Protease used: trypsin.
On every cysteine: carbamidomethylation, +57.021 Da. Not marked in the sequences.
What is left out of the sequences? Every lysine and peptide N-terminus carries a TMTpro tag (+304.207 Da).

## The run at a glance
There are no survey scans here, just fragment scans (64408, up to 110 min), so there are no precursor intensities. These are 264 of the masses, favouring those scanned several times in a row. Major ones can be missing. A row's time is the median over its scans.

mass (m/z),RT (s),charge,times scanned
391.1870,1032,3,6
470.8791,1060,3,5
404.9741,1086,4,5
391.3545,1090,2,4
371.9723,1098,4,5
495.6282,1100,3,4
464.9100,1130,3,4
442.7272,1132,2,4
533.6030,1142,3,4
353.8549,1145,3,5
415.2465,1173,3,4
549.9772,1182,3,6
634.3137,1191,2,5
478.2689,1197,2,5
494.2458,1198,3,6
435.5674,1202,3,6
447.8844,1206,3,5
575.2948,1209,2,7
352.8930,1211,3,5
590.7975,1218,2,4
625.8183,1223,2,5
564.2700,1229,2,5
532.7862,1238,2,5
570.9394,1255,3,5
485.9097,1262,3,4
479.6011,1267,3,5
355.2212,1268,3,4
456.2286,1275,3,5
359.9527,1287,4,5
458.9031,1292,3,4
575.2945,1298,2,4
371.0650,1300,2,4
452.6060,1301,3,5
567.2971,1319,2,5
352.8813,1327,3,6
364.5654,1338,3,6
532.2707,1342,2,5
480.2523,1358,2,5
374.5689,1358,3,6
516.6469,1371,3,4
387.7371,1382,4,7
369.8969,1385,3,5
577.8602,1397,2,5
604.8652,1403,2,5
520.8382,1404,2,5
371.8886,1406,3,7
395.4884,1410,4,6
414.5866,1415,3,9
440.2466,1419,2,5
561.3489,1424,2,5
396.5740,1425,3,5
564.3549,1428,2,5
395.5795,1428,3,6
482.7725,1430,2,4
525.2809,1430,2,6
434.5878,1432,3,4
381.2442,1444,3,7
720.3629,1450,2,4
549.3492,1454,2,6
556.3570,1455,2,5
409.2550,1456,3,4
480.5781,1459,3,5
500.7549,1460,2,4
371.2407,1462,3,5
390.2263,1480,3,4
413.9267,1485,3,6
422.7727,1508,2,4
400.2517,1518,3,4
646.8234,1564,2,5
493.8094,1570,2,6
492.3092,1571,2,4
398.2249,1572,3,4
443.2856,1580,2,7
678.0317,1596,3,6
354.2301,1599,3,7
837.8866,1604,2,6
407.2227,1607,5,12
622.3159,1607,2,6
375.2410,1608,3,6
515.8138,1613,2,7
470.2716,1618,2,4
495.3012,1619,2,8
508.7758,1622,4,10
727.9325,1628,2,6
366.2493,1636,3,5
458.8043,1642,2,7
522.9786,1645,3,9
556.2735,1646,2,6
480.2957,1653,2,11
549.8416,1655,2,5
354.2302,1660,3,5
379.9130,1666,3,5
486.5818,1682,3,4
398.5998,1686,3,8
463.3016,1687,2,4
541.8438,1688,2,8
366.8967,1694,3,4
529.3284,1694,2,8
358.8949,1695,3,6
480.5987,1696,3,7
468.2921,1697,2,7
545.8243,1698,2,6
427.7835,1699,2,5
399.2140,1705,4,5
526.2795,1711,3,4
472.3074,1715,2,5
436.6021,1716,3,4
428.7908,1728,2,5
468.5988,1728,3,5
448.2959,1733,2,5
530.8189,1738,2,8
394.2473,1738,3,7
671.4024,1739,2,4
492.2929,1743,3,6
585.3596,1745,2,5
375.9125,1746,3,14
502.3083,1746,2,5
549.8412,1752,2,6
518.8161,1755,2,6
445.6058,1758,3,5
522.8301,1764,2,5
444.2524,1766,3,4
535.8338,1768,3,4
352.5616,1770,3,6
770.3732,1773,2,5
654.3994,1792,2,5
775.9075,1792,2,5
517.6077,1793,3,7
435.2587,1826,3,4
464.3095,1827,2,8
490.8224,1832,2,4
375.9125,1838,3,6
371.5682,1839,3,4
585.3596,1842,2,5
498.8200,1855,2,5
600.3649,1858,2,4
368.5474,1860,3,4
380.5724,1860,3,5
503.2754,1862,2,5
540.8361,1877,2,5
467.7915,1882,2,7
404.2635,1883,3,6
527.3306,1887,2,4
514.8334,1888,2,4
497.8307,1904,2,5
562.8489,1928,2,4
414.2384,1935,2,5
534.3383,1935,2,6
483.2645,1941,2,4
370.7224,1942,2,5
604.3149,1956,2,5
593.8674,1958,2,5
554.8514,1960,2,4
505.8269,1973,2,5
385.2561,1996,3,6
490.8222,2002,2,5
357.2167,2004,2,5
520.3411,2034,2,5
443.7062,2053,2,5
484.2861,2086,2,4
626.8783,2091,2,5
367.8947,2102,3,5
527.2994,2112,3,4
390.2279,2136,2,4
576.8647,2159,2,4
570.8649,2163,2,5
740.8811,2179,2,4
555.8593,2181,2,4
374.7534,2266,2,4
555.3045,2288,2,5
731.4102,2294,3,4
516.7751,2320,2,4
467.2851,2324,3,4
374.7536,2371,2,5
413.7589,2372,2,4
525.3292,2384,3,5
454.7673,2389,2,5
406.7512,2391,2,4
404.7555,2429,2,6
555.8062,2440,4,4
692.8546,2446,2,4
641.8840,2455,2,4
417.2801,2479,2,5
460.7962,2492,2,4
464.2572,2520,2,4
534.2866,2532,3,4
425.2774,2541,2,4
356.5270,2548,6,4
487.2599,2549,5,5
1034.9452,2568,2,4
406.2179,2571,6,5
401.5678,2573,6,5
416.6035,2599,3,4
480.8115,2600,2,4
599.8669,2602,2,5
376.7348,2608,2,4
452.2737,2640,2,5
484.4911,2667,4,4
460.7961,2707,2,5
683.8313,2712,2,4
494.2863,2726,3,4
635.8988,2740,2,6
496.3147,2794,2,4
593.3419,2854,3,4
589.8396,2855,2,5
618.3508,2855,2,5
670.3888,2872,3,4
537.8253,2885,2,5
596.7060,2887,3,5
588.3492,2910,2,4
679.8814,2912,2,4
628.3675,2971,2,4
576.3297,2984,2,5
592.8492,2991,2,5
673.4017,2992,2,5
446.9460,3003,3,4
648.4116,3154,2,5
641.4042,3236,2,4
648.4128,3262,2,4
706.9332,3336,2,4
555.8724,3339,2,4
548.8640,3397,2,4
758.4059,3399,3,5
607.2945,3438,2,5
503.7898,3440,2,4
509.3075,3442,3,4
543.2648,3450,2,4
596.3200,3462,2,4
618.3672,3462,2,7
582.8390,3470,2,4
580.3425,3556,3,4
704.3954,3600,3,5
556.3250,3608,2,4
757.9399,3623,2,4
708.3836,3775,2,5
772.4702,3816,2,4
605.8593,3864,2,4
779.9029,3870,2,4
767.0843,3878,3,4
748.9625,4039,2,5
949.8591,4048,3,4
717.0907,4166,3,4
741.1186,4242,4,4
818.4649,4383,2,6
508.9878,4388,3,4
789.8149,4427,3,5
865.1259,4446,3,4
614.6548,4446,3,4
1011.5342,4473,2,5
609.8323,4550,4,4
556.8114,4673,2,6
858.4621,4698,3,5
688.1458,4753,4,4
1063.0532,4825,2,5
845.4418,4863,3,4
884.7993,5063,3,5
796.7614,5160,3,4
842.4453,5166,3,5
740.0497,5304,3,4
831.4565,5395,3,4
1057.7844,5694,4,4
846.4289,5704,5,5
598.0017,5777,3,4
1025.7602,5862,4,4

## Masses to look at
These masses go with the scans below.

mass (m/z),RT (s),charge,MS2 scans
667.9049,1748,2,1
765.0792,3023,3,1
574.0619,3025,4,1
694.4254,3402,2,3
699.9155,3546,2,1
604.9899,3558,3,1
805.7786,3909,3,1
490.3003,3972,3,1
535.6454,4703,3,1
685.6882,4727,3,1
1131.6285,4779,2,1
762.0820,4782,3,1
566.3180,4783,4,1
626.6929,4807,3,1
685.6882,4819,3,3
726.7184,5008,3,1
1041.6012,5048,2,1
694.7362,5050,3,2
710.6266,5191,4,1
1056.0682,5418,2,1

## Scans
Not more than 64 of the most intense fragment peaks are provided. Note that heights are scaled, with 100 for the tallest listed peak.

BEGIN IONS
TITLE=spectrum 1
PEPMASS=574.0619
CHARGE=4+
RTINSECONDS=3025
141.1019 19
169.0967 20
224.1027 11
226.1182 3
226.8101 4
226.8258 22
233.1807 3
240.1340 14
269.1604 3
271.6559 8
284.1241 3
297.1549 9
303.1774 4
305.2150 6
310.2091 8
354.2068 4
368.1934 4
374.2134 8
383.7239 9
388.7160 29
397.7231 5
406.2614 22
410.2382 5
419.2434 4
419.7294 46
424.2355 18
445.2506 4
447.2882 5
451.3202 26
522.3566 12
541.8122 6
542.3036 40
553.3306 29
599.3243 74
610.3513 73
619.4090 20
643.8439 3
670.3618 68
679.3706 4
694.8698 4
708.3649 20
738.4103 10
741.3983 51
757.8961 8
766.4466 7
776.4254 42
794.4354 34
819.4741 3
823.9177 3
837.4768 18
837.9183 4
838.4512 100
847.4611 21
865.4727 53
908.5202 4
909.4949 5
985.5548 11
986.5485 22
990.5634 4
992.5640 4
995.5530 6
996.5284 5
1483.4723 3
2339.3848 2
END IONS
Proposed sequence: AAQYVASHPGEVCPAK (high, 85%)
Ions assigned: 451.3202 is y1; 619.4090 is y3; 708.3649 is b11 2+; 837.4768 is b5; 522.3566 is y2; 738.4103 is b4; 757.8961 is b12 2+; 310.2091 is y3 2+; 305.2150 is tag ion; 995.5530 is b7; 447.2882 is b2; 908.5202 is b6; 837.9183 is b13 2+; 819.4741 is b5-H2O; 643.8439 is b10 2+

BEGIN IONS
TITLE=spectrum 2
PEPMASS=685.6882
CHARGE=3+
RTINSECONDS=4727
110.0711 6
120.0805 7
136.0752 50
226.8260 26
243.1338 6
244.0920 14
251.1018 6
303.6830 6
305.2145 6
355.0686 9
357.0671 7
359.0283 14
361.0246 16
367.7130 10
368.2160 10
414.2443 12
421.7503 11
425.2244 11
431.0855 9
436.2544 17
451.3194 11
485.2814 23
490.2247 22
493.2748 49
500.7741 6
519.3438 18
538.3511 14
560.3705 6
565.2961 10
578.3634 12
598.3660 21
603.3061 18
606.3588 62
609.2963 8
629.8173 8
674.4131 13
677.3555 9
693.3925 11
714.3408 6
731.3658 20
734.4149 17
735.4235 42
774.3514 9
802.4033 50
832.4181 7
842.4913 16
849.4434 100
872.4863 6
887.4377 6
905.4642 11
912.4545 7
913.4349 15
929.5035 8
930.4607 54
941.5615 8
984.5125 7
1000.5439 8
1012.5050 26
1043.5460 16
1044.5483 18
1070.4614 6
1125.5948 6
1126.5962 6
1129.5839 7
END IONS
Proposed sequence: MGLQN(+0.98)YLQAQIREEG (very high, 99%)
Ions assigned: 849.4434 is b5; 606.3588 is b3; 930.4607 is y8; 802.4033 is y7; 136.0752 is imm(Y); 493.2748 is b2; 1012.5050 is b6; 490.2247 is y4; 731.3658 is y6; 1044.5483 is y9 iso1; 603.3061 is y5; 436.2544 is b1; 734.4149 is b4; 1043.5460 is y9; 913.4349 is y8-NH3; 244.0920 is QN(+0.98) internal; 578.3634 is a3; 832.4181 is b5-NH3; 984.5125 is a6; 912.4545 is y8-H2O; 1126.5962 is b7 iso1; 305.2145 is tag ion; 1125.5948 is b7; 714.3408 is y6-NH3

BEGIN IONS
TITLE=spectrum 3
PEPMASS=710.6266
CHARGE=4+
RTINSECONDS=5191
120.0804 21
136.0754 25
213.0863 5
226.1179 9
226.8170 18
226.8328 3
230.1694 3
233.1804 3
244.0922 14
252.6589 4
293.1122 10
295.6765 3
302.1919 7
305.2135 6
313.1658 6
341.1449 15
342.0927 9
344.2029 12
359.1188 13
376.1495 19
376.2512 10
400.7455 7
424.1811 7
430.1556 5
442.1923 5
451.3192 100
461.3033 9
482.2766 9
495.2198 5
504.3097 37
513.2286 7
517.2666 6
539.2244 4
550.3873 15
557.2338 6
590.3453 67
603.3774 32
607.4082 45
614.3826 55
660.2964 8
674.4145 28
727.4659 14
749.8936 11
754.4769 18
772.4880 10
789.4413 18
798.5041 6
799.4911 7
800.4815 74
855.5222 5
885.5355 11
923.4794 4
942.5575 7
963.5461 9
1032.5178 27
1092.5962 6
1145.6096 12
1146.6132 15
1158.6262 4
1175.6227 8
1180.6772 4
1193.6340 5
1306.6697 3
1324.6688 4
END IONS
Proposed sequence: unknown
A peptide near this m/z would explain some peaks: AQVADQDIPQDTAFFSALYK/4 at m/z 709.88, with 451.3192 is y1; 504.3097 is b2; 603.3774 is b3; 614.3826 is y2; 674.4145 is b4; 727.4659 is y3; 789.4413 is b5; 798.5041 is y4; 885.5355 is y5; 1145.6096 is b8

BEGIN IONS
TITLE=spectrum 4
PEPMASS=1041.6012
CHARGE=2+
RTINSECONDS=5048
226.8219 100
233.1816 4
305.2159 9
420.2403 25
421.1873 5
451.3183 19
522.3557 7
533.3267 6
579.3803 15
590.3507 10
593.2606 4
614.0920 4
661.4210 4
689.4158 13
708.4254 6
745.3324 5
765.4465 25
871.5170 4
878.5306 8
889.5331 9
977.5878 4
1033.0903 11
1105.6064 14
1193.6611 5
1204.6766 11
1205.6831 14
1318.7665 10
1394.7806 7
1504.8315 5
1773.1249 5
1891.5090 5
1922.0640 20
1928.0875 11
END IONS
Proposed sequence: DLGVSLTDVIGEGAK (very high, 99%)
Ions assigned: 420.2403 is b1; 765.4465 is y5; 451.3183 is y1; 579.3803 is y3; 1105.6064 is b8; 1205.6831 is b9 iso1; 689.4158 is b4; 1033.0903 is precursor-NH3 2+; 1204.6766 is b9; 590.3507 is b3; 889.5331 is b6; 305.2159 is tag ion; 878.5306 is y6; 522.3557 is y2; 533.3267 is b2; 708.4254 is y4; 1193.6611 is y9; 977.5878 is y7; 871.5170 is b6-H2O; 661.4210 is a4

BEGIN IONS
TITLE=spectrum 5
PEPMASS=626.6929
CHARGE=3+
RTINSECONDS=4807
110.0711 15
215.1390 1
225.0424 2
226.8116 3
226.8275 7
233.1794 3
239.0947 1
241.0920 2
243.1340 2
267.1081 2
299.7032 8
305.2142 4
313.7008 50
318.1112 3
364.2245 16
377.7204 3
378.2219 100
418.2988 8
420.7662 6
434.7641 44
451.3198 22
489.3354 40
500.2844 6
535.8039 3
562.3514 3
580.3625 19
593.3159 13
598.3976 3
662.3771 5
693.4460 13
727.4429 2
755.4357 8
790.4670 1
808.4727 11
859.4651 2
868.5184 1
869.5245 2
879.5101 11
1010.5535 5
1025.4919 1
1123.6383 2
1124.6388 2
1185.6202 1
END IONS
Proposed sequence: IAHELMADLEK (very high, 99%)
Ions assigned: 378.2219 is b4 2+; 313.7008 is b3 2+; 434.7641 is b5 2+; 489.3354 is b2; 451.3198 is y1; 580.3625 is y2; 110.0711 is imm(H); 693.4460 is y3; 593.3159 is b8 2+; 879.5101 is y5; 808.4727 is y4; 418.2988 is b1; 755.4357 is b4; 500.2844 is b6 2+; 1010.5535 is y6; 305.2142 is tag ion; 562.3514 is y2-H2O; 535.8039 is b7 2+; 598.3976 is a3; 318.1112 is MAD internal; 243.1340 is EL internal; 1124.6388 is y7 iso1; 1123.6383 is y7; 727.4429 is a4; 267.1081 is HE internal; 1185.6202 is b8; 215.1390 is EL-CO internal; 790.4670 is y4-H2O; 868.5184 is b5

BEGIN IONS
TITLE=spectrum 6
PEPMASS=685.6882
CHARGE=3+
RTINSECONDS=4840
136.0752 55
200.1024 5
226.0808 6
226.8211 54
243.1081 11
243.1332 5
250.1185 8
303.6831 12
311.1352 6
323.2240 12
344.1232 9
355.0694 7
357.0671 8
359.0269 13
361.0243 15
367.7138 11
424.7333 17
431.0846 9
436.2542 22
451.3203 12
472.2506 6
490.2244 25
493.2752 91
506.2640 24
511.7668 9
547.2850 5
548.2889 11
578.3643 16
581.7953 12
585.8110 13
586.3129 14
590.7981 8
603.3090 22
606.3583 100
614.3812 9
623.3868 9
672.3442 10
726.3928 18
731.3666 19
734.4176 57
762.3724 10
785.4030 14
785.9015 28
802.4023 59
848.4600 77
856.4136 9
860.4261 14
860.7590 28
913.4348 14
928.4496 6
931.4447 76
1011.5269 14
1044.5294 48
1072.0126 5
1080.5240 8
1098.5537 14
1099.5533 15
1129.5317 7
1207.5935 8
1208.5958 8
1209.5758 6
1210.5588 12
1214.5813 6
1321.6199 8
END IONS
The same precursor as scan 2, but 2 min later. A modification may sit on another residue here, which would move the fragments between the two sites. The peaks in common include that scan's b1, b2, b3, b4, y4, y5, y6 and y7.
Proposed sequence: MGLQNYLQ(+0.98)AQIREEG (very high, 99%)
Ions assigned: 606.3583 is b3; 493.2752 is b2; 848.4600 is b5; 931.4447 is y8; 802.4023 is y7; 734.4176 is b4; 136.0752 is imm(Y); 1044.5294 is y9; 490.2244 is y4; 603.3090 is y5; 436.2542 is b1; 731.3666 is y6; 578.3643 is a3; 1011.5269 is b6; 913.4348 is y8-H2O; 243.1081 is QN internal; 1208.5958 is y10 iso1; 1207.5935 is y10; 243.1332 is LQ(+0.98) internal; 200.1024 is AQ internal

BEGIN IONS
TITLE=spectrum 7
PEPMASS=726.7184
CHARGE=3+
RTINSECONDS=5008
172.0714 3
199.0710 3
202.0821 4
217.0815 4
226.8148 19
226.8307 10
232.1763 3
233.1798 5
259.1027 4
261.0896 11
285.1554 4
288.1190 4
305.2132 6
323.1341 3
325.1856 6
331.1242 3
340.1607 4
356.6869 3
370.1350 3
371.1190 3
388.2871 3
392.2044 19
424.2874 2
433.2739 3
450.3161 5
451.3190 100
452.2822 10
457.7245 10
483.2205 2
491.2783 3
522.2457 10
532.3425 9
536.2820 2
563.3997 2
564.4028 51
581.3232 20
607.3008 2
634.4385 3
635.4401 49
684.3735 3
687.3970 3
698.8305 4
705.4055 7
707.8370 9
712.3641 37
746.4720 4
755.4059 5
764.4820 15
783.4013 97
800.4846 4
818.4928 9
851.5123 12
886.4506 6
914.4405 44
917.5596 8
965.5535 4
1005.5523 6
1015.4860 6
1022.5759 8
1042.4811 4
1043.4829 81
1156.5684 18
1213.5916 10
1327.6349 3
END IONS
Proposed sequence: FEMAMELGNSEAIK (very high, 99%)
Ions assigned: 451.3190 is y1; 783.4013 is b4; 1043.4829 is b6; 564.4028 is y2; 635.4401 is y3; 914.4405 is b5; 712.3641 is b3; 581.3232 is b2; 1156.5684 is b7; 764.4820 is y4; 851.5123 is y5; 261.0896 is EM internal; 1213.5916 is b8; 452.2822 is b1; 1022.5759 is y7; 305.2132 is tag ion; 1015.4860 is a6; 886.4506 is a5; 1005.5523 is y7-NH3; 755.4059 is a4; 746.4720 is y4-H2O; 259.1027 is GNS internal; 217.0815 is SE internal; 288.1190 is SEA internal; 285.1554 is LGN internal; 202.0821 is NS internal; 965.5535 is y6; 684.3735 is a3; 172.0714 is GN internal; 199.0710 is SE-H2O internal; 331.1242 is NSE internal; 1327.6349 is b9; 424.2874 is a1

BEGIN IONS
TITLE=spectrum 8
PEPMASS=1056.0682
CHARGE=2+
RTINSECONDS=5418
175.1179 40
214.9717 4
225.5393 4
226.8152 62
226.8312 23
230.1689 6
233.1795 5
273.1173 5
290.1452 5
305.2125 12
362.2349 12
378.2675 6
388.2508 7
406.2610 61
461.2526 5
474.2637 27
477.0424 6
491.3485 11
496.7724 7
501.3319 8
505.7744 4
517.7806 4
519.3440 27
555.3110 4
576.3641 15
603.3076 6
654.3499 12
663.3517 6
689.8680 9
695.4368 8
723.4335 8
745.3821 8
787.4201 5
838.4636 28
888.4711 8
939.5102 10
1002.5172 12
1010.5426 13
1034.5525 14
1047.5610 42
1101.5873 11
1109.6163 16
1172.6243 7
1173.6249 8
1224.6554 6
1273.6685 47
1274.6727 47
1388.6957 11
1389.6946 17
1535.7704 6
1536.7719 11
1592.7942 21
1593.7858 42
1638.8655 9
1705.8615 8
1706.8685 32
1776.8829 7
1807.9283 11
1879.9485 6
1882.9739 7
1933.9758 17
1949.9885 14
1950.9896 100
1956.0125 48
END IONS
Proposed sequence: TIGFDTAVNTALEAIDR (very high, 99%)
Ions assigned: 406.2610 is b1; 1274.6727 is y12 iso1; 1273.6685 is y12; 1047.5610 is precursor-NH3 2+; 175.1179 is y1; 838.4636 is b5; 519.3440 is b2; 474.2637 is y4; 1592.7942 is y15; 1389.6946 is y13 iso1; 1109.6163 is b8; 576.3641 is b3; 1010.5426 is b7; 305.2125 is tag ion; 1002.5172 is y9; 1536.7719 is y14 iso1; 1388.6957 is y13; 1101.5873 is y10; 491.3485 is a2; 939.5102 is b6; 1705.8615 is y16; 1173.6249 is y11 iso1; 888.4711 is y8; 695.4368 is a4; 501.3319 is b2-H2O; 723.4335 is b4; 1172.6243 is y11; 1535.7704 is y14; 378.2675 is a1; 603.3076 is y5; 787.4201 is y7; 290.1452 is y2; 273.1173 is y2-NH3

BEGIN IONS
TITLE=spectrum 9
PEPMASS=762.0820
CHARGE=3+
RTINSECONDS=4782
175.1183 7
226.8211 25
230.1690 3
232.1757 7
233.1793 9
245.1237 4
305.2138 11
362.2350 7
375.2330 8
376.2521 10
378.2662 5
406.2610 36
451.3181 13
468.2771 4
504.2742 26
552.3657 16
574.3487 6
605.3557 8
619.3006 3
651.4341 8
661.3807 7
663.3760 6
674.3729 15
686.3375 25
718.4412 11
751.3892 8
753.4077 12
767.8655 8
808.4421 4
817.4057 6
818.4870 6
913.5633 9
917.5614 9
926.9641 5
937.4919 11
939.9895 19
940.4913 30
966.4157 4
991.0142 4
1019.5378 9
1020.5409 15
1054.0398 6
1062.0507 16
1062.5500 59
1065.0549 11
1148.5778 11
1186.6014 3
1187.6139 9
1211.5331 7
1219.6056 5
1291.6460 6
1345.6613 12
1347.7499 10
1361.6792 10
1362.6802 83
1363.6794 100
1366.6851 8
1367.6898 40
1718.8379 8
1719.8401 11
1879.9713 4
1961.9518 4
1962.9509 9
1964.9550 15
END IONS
Proposed sequence: TPASFEPSIDYVVTK, carrying a sodium ion in place of a proton (+21.982 Da) at an undetermined site (high, 90%)
Ions assigned: 406.2610 is b1; 940.4913 is y14 2+ iso1; 939.9895 is y14 2+; 552.3657 is y2; 674.3729 is y9 2+; 451.3181 is y1; 937.4919 is b6; 305.2138 is tag ion; 1347.7499 is y9; 913.5633 is y5; 651.4341 is y3; 661.3807 is b4; 574.3487 is b3; 378.2662 is a1; 808.4421 is b5

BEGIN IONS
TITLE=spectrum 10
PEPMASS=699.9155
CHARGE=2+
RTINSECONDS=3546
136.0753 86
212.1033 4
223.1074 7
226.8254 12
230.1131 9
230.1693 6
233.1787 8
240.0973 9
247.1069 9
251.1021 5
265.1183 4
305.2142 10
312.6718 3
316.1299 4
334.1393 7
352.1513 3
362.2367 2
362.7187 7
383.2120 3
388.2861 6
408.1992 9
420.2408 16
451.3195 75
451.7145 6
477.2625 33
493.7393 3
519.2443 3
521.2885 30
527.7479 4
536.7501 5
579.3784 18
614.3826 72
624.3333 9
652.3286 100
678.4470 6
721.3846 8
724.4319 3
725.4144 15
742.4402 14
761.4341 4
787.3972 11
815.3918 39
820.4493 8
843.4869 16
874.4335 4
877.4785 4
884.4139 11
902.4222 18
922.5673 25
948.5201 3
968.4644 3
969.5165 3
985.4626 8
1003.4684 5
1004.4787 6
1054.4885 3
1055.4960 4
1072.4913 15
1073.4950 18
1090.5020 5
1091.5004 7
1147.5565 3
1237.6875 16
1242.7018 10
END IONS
Proposed sequence: GDPFVGAK (very high, 99%)
Ions assigned: 451.3195 is y1; 477.2625 is b2; 922.5673 is y6; 579.3784 is y3; 305.2142 is tag ion; 820.4493 is b5; 721.3846 is b4; 678.4470 is y4; 877.4785 is b6; 362.2367 is b1
Likely also present: DTMYSTSYTQYK/3 at m/z 699.35, with 521.2885 is b2; 614.3826 is y2; 652.3286 is b3; 742.4402 is y3; 815.3918 is b4; 843.4869 is y4; 902.4222 is b5; 1003.4684 is b6; 1090.5020 is b7

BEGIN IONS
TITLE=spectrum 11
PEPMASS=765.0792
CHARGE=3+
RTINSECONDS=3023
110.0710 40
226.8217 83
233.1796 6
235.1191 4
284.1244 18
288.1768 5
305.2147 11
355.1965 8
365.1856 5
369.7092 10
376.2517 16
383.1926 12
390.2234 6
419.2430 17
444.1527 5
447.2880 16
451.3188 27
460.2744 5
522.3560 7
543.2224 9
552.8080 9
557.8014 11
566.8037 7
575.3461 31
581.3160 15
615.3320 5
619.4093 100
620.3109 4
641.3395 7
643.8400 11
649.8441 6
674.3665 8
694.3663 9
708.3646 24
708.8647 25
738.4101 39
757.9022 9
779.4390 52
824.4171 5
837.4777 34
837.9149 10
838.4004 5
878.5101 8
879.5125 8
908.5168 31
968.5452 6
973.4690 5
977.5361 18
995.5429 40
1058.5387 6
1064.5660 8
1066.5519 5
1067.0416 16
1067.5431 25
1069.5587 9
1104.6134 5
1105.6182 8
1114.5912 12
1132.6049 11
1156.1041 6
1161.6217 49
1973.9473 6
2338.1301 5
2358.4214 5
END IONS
Same neutral mass as scan 1, in a different charge state and at about the same time. The peaks in common include that scan's b7, b10 2+, b11 2+, b12 2+, b13 2+, y1, y2 and y3.
Proposed sequence: AAQYVASHPGEVCPAK (very high, 99%)
Ions assigned: 619.4093 is y3; 779.4390 is y4; 1161.6217 is y8; 110.0710 is imm(H); 995.5429 is b7; 738.4101 is b4; 837.4777 is b5; 575.3461 is b3; 908.5168 is b6; 451.3188 is y1; 708.8647 is b11 2+ iso1; 708.3646 is b11 2+; 977.5361 is b7-H2O; 284.1244 is PGE internal; 376.2517 is b1; 447.2880 is b2; 581.3160 is y8 2+; 1114.5912 is b8-H2O; 383.1926 is PGEV internal; 305.2147 is tag ion; 557.8014 is b8-H2O 2+; 643.8400 is b10 2+; 1132.6049 is b8; 837.9149 is b13 2+; 757.9022 is b12 2+; 543.2224 is PGEVC internal; 879.5125 is y5 iso1; 878.5101 is y5; 1064.5660 is y7; 566.8037 is b8 2+; 522.3560 is y2; 390.2234 is y4 2+; 649.8441 is y9 2+; 1104.6134 is a8; 615.3320 is b9 2+; 235.1191 is HP internal

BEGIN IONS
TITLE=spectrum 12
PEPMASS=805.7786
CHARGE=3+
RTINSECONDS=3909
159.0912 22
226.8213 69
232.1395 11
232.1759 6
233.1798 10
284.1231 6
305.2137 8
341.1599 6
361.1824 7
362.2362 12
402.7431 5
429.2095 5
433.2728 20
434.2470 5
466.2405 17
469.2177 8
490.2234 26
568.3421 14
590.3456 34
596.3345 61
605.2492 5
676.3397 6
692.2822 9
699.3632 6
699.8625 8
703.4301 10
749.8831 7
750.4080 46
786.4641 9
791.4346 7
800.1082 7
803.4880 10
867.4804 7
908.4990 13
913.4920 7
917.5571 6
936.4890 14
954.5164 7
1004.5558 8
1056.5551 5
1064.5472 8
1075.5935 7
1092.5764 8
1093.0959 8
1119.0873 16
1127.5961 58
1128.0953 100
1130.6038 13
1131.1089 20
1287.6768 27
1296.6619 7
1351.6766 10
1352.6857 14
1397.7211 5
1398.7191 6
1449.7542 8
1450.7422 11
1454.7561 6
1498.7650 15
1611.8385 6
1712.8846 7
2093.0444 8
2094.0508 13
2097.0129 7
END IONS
Proposed sequence: GLDITITTTAKSDEEGR (very high, 99%)
Ions assigned: 590.3456 is b3; 490.2234 is y4; 1498.7650 is y11; 362.2362 is b1; 232.1395 is y2; 703.4301 is b4; 786.4641 is b5-H2O; 692.2822 is y6; 305.2137 is tag ion; 699.8625 is y10 2+ iso1; 1712.8846 is y13; 749.8831 is y11 2+; 913.4920 is y14 2+; 361.1824 is y3; 1296.6619 is y9; 800.1082 is precursor-NH3 3+; 1611.8385 is y12; 1398.7191 is y10 iso1; 917.5571 is b6; 699.3632 is y10 2+; 1397.7211 is y10; 605.2492 is y5

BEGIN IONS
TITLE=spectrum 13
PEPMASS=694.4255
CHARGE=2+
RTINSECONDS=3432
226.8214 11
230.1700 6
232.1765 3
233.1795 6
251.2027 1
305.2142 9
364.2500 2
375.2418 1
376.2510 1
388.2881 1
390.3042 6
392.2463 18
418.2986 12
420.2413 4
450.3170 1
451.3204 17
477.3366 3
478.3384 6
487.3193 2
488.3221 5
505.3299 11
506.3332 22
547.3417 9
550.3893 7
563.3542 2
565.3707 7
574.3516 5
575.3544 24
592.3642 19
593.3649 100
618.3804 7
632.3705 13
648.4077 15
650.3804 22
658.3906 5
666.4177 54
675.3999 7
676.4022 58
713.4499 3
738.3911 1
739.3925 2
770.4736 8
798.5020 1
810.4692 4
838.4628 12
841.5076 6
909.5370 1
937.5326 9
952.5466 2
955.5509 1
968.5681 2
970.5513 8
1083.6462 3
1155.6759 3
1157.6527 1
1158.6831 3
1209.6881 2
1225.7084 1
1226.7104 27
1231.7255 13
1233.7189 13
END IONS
Proposed sequence: IEAGYVK (very high, 99%)
Ions assigned: 451.3204 is y1; 838.4628 is b5; 418.2986 is b1; 547.3417 is b2; 937.5326 is b6; 305.2142 is tag ion; 770.4736 is y4; 970.5513 is y6; 550.3893 is y2; 618.3804 is b3; 675.3999 is b4; 841.5076 is y5; 390.3042 is a1; 810.4692 is a5; 713.4499 is y3; 952.5466 is y6-H2O; 909.5370 is a6

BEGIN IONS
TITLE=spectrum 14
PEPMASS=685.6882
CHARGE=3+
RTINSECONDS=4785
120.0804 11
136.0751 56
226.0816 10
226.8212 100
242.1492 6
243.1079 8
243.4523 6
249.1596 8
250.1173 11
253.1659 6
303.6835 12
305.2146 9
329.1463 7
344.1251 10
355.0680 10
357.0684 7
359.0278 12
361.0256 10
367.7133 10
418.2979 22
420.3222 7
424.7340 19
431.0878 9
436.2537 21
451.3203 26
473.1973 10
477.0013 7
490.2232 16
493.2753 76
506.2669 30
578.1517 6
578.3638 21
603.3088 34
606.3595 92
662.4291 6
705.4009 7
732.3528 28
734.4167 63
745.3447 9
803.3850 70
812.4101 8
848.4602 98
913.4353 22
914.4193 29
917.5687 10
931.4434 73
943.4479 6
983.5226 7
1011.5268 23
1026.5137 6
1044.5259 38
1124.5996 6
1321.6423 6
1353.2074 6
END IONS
The same precursor as scan 2. A modification may sit on another residue here, which would move the fragments between the two sites. The peaks in common include scan 2's b1, b2, b3, b4, y4 and y5.
Proposed sequence: MGLQNYLQAQ(+0.98)IREEG (very high, 99%)
Ions assigned: 848.4602 is b5; 606.3595 is b3; 493.2753 is b2; 931.4434 is y8; 803.3850 is y7; 734.4167 is b4; 136.0751 is imm(Y); 1044.5259 is y9; 603.3088 is y5; 914.4193 is y8-NH3; 732.3528 is y6; 1011.5268 is b6; 913.4353 is y8-H2O; 436.2537 is b1; 578.3638 is a3; 490.2232 is y4; 473.1973 is y4-NH3; 305.2146 is tag ion; 243.1079 is QN internal; 329.1463 is QAQ(+0.98) internal; 983.5226 is a6; 1321.6423 is y11; 1124.5996 is b7; 242.1492 is LQ internal; 1026.5137 is y9-H2O

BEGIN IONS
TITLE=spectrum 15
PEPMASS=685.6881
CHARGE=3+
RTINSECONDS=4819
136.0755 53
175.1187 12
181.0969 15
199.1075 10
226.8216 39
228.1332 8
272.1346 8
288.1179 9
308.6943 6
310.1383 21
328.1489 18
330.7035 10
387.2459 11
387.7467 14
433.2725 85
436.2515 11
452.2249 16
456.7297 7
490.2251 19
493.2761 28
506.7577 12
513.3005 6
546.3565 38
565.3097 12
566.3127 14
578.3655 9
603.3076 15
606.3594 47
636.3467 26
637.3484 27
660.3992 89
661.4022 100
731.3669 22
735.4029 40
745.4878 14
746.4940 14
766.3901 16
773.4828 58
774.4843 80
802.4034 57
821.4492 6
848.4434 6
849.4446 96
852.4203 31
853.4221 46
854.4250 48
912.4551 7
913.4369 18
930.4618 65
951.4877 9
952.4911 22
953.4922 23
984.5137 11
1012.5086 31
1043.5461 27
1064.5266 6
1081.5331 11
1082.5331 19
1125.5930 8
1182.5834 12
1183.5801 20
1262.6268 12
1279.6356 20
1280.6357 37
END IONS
The same precursor as scan 2, but 2 min later. A modification may sit on another residue here, which would move the fragments between the two sites. Shared peaks include that scan's b6, b7, y4, y5, y6, y7, y8 and y9.
Proposed sequence: MGLQ(+0.98)NYLQAQIREEG (very high, 98%)
Ions assigned: 849.4446 is b5; 930.4618 is y8; 802.4034 is y7; 136.0755 is imm(Y); 606.3594 is b3; 735.4029 is b4; 1012.5086 is b6; 493.2761 is b2; 1043.5461 is y9; 731.3669 is y6; 490.2251 is y4; 913.4369 is y8-NH3; 603.3076 is y5; 984.5137 is a6; 436.2515 is b1; 578.3655 is a3; 1125.5930 is b7; 912.4551 is y8-H2O; 456.7297 is y8-H2O 2+; 821.4492 is a5

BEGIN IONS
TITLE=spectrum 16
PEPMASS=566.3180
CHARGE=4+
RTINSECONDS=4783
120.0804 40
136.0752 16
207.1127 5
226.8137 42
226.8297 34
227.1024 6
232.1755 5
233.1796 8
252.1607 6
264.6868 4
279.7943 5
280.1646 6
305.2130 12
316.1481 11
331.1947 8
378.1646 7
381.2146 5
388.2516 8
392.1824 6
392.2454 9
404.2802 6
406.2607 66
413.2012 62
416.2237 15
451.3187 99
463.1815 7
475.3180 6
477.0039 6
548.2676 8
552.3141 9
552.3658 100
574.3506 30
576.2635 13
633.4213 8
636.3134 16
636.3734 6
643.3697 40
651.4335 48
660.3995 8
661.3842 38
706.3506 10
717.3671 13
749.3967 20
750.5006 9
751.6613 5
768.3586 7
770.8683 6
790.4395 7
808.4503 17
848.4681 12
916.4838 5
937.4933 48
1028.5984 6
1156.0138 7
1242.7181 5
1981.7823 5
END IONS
Relative to scan 9, the neutral mass is about 21.98 Da lighter. Shared peaks include that scan's b1, b3, b4, b5, b6, y1, y2 and y3.
Proposed sequence: TPASFEPSIDYVVTK (very high, 99%)
Ions assigned: 552.3658 is y2; 451.3187 is y1; 406.2607 is b1; 413.2012 is PSID internal; 937.4933 is b6; 651.4335 is y3; 120.0804 is imm(F); 643.3697 is b4-H2O; 661.3842 is b4; 574.3506 is b3; 808.4503 is b5; 136.0752 is imm(Y); 576.2635 is PSIDY internal; 305.2130 is tag ion; 316.1481 is SID internal; 750.5006 is y4; 633.4213 is y3-H2O; 790.4395 is b5-H2O; 378.1646 is DYV internal; 475.3180 is a2; 392.1824 is IDY internal; 1028.5984 is y6; 227.1024 is EP internal

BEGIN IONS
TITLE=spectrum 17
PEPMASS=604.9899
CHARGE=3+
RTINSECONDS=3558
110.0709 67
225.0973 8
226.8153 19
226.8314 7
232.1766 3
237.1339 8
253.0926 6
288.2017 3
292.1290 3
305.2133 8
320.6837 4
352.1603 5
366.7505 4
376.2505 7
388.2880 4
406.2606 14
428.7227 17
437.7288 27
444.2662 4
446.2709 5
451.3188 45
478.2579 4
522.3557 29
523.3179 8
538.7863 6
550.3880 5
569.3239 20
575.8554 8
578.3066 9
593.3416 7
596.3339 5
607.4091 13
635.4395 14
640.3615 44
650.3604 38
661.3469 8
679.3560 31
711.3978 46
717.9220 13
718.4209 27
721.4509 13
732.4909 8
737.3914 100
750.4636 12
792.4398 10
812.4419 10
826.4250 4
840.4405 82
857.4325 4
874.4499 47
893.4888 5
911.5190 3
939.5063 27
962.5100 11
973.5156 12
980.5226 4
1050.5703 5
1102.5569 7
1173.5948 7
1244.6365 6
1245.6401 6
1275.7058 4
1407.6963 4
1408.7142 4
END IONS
Proposed sequence: TYAAEVHSGFASLR (very high, 99%)
Ions assigned: 737.3914 is y7; 840.4405 is b5; 110.0709 is imm(H); 874.4499 is y8; 711.3978 is b4; 640.3615 is b3; 650.3604 is y6; 939.5063 is b6; 437.7288 is y8 2+; 569.3239 is b2; 428.7227 is y8-H2O 2+; 406.2606 is b1; 973.5156 is y9; 812.4419 is a5; 305.2133 is tag ion; 225.0973 is HS internal; 237.1339 is VH internal; 593.3416 is y5; 1173.5948 is y11; 1102.5569 is y10; 538.7863 is b7 2+; 1245.6401 is y12 iso1; 1244.6365 is y12; 446.2709 is y4; 478.2579 is y9-H2O 2+; 1407.6963 is y13; 292.1290 is SGF internal; 288.2017 is y2

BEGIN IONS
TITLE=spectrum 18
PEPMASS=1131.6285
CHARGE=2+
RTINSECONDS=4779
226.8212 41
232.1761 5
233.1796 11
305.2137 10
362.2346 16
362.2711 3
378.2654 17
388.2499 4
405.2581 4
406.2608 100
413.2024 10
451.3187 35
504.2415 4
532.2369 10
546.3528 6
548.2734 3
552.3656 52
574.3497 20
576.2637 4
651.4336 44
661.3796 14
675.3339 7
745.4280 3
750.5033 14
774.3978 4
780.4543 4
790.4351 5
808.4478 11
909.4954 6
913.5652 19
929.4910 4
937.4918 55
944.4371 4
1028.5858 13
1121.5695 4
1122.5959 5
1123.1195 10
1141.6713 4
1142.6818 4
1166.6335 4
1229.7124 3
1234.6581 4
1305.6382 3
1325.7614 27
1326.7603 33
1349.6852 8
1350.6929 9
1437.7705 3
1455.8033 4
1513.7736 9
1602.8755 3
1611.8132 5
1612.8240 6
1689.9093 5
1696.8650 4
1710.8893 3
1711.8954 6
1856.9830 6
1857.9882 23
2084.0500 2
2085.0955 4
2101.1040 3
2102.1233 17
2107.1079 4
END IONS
Same neutral mass as scan 16, in a different charge state and at about the same time. Shared peaks include that scan's b4, b5, b6, y1, y2, y3, y4 and y6.
Proposed sequence: TPASFEPSIDYVVTK (very high, 99%)
Ions assigned: 406.2608 is b1; 937.4918 is b6; 552.3656 is y2; 651.4336 is y3; 451.3187 is y1; 1326.7603 is y9 iso1; 1325.7614 is y9; 574.3497 is b3; 913.5652 is y5; 378.2654 is a1; 750.5033 is y4; 661.3796 is b4; 1028.5858 is y6; 808.4478 is b5; 305.2137 is tag ion; 413.2024 is PSID internal; 532.2369 is PASFE internal; 1123.1195 is precursor-NH3 2+; 1350.6929 is b10 iso1; 1349.6852 is b10; 675.3339 is PSIDYV internal; 1711.8954 is b13 iso1; 1856.9830 is y14; 909.4954 is a6; 1612.8240 is b12 iso1; 546.3528 is a3; 1611.8132 is b12; 790.4351 is b5-H2O; 576.2637 is PSIDY internal; 1142.6818 is y7 iso1; 1121.5695 is b8; 1141.6713 is y7; 780.4543 is a5; 1234.6581 is b9; 1710.8893 is b13; 1437.7705 is y10-NH3

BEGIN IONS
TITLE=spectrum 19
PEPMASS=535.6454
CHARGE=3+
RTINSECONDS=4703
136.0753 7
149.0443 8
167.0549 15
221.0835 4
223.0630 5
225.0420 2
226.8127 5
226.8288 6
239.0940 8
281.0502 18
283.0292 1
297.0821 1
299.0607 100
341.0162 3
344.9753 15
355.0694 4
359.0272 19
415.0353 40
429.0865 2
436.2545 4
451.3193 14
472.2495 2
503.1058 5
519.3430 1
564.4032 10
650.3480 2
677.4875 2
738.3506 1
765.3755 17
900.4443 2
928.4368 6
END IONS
Proposed sequence: MVDDYLLK (very high, 99%)
Ions assigned: 765.3755 is b4; 451.3193 is y1; 564.4032 is y2; 136.0753 is imm(Y); 928.4368 is b5; 436.2545 is b1; 650.3480 is b3; 900.4443 is a5; 677.4875 is y3

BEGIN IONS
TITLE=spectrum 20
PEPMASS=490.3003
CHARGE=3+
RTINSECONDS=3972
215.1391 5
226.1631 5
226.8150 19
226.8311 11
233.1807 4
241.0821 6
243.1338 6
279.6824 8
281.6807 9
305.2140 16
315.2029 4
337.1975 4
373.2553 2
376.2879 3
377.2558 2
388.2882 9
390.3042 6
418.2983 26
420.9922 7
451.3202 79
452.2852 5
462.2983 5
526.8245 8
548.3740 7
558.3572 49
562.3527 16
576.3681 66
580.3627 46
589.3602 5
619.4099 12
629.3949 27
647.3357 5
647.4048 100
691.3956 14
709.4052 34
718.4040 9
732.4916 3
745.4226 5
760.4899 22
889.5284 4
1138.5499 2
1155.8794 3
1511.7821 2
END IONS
Proposed sequence: LASALEEK (very high, 99%)
Ions assigned: 647.4048 is b4; 451.3202 is y1; 576.3681 is b3; 558.3572 is b3-H2O; 580.3627 is y2; 709.4052 is y3; 629.3949 is b4-H2O; 418.2983 is b1; 760.4899 is b5; 305.2140 is tag ion; 562.3527 is y2-H2O; 691.3956 is y3-H2O; 619.4099 is a4; 281.6807 is y2-H2O 2+; 548.3740 is a3; 390.3042 is a1; 243.1338 is LE internal; 226.1631 is y1 2+; 215.1391 is LE-CO internal; 889.5284 is b6; 732.4916 is a5

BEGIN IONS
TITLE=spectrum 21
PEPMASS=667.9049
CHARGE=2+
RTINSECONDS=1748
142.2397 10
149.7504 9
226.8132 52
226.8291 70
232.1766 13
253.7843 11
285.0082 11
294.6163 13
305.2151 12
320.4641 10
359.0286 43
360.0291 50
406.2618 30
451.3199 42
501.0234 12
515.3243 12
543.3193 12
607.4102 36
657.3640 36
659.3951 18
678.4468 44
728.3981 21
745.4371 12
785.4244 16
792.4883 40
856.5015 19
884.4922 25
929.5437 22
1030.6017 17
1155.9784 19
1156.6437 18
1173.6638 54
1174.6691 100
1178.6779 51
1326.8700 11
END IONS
Proposed sequence: THNAGVK (very high, 99%)
Ions assigned: 678.4468 is y4; 451.3199 is y1; 792.4883 is y5; 607.4102 is y3; 657.3640 is b3; 406.2618 is b1; 884.4922 is b6; 929.5437 is y6; 728.3981 is b4; 856.5015 is a6; 659.3951 is precursor-NH3 2+; 785.4244 is b5; 515.3243 is a2; 543.3193 is b2; 305.2151 is tag ion

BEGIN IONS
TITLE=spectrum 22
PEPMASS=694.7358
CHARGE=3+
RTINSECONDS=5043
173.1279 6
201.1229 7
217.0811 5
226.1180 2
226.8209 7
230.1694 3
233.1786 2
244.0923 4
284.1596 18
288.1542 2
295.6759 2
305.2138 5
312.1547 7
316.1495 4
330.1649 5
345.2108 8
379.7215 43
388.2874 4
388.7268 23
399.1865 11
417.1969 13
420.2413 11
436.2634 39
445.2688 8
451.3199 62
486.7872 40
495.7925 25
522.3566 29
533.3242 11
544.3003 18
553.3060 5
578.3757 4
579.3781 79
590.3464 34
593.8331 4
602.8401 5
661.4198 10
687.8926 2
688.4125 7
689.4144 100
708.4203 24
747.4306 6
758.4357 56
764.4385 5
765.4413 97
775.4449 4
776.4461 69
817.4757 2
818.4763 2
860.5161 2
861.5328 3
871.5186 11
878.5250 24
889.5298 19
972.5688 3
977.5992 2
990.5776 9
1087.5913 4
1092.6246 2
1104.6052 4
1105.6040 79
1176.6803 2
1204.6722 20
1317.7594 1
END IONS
The same neutral mass as scan 4, in a different charge state and at about the same time. The peaks in common include that scan's b9, y1, y2, y3, y4, y5, y6 and y7.
Proposed sequence: DLGVSLTDVIGEGAK (very high, 99%)
Ions assigned: 689.4144 is b4; 765.4413 is y5; 579.3781 is y3; 1105.6040 is b8; 776.4461 is b5; 451.3199 is y1; 758.4357 is b5-H2O; 590.3464 is b3; 522.3566 is y2; 708.4203 is y4; 878.5250 is y6; 1204.6722 is b9; 889.5298 is b6; 417.1969 is SLTD internal; 420.2413 is b1; 871.5186 is b6-H2O; 533.3242 is b2; 661.4198 is a4; 990.5776 is b7; 201.1229 is SL internal; 312.1547 is LTD-H2O internal; 173.1279 is SL-CO internal; 747.4306 is y5-H2O; 305.2138 is tag ion; 330.1649 is LTD internal; 217.0811 is TD internal; 775.4449 is y13 2+; 316.1495 is TDV internal; 1087.5913 is b8-H2O; 244.0923 is GEG internal; 972.5688 is b7-H2O; 861.5328 is a6; 1176.6803 is a9; 860.5161 is y6-H2O; 1092.6246 is y8; 977.5992 is y7; 1317.7594 is b10

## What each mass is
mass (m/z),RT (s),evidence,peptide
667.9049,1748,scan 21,THNAGVK
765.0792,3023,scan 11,AAQYVASHPGEVCPAK
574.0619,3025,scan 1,AAQYVASHPGEVCPAK
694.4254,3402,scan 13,IEAGYVK
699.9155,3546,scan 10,GDPFVGAK
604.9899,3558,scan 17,TYAAEVHSGFASLR
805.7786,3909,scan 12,GLDITITTTAKSDEEGR
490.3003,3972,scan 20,LASALEEK
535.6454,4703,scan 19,MVDDYLLK
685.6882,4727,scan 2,MGLQN(+0.98)YLQAQIREEG
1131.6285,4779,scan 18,TPASFEPSIDYVVTK
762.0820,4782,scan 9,TPASFEPSIDYVVTK with a sodium ion in place of a proton (+21.982 Da); the site is not settled
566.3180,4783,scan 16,TPASFEPSIDYVVTK
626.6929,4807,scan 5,IAHELMADLEK
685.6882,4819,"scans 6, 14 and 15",MGLQNYLQ(+0.98)AQIREEG
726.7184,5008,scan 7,FEMAMELGNSEAIK
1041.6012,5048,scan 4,DLGVSLTDVIGEGAK
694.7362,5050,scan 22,DLGVSLTDVIGEGAK
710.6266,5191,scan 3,no label
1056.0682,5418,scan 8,TIGFDTAVNTALEAIDR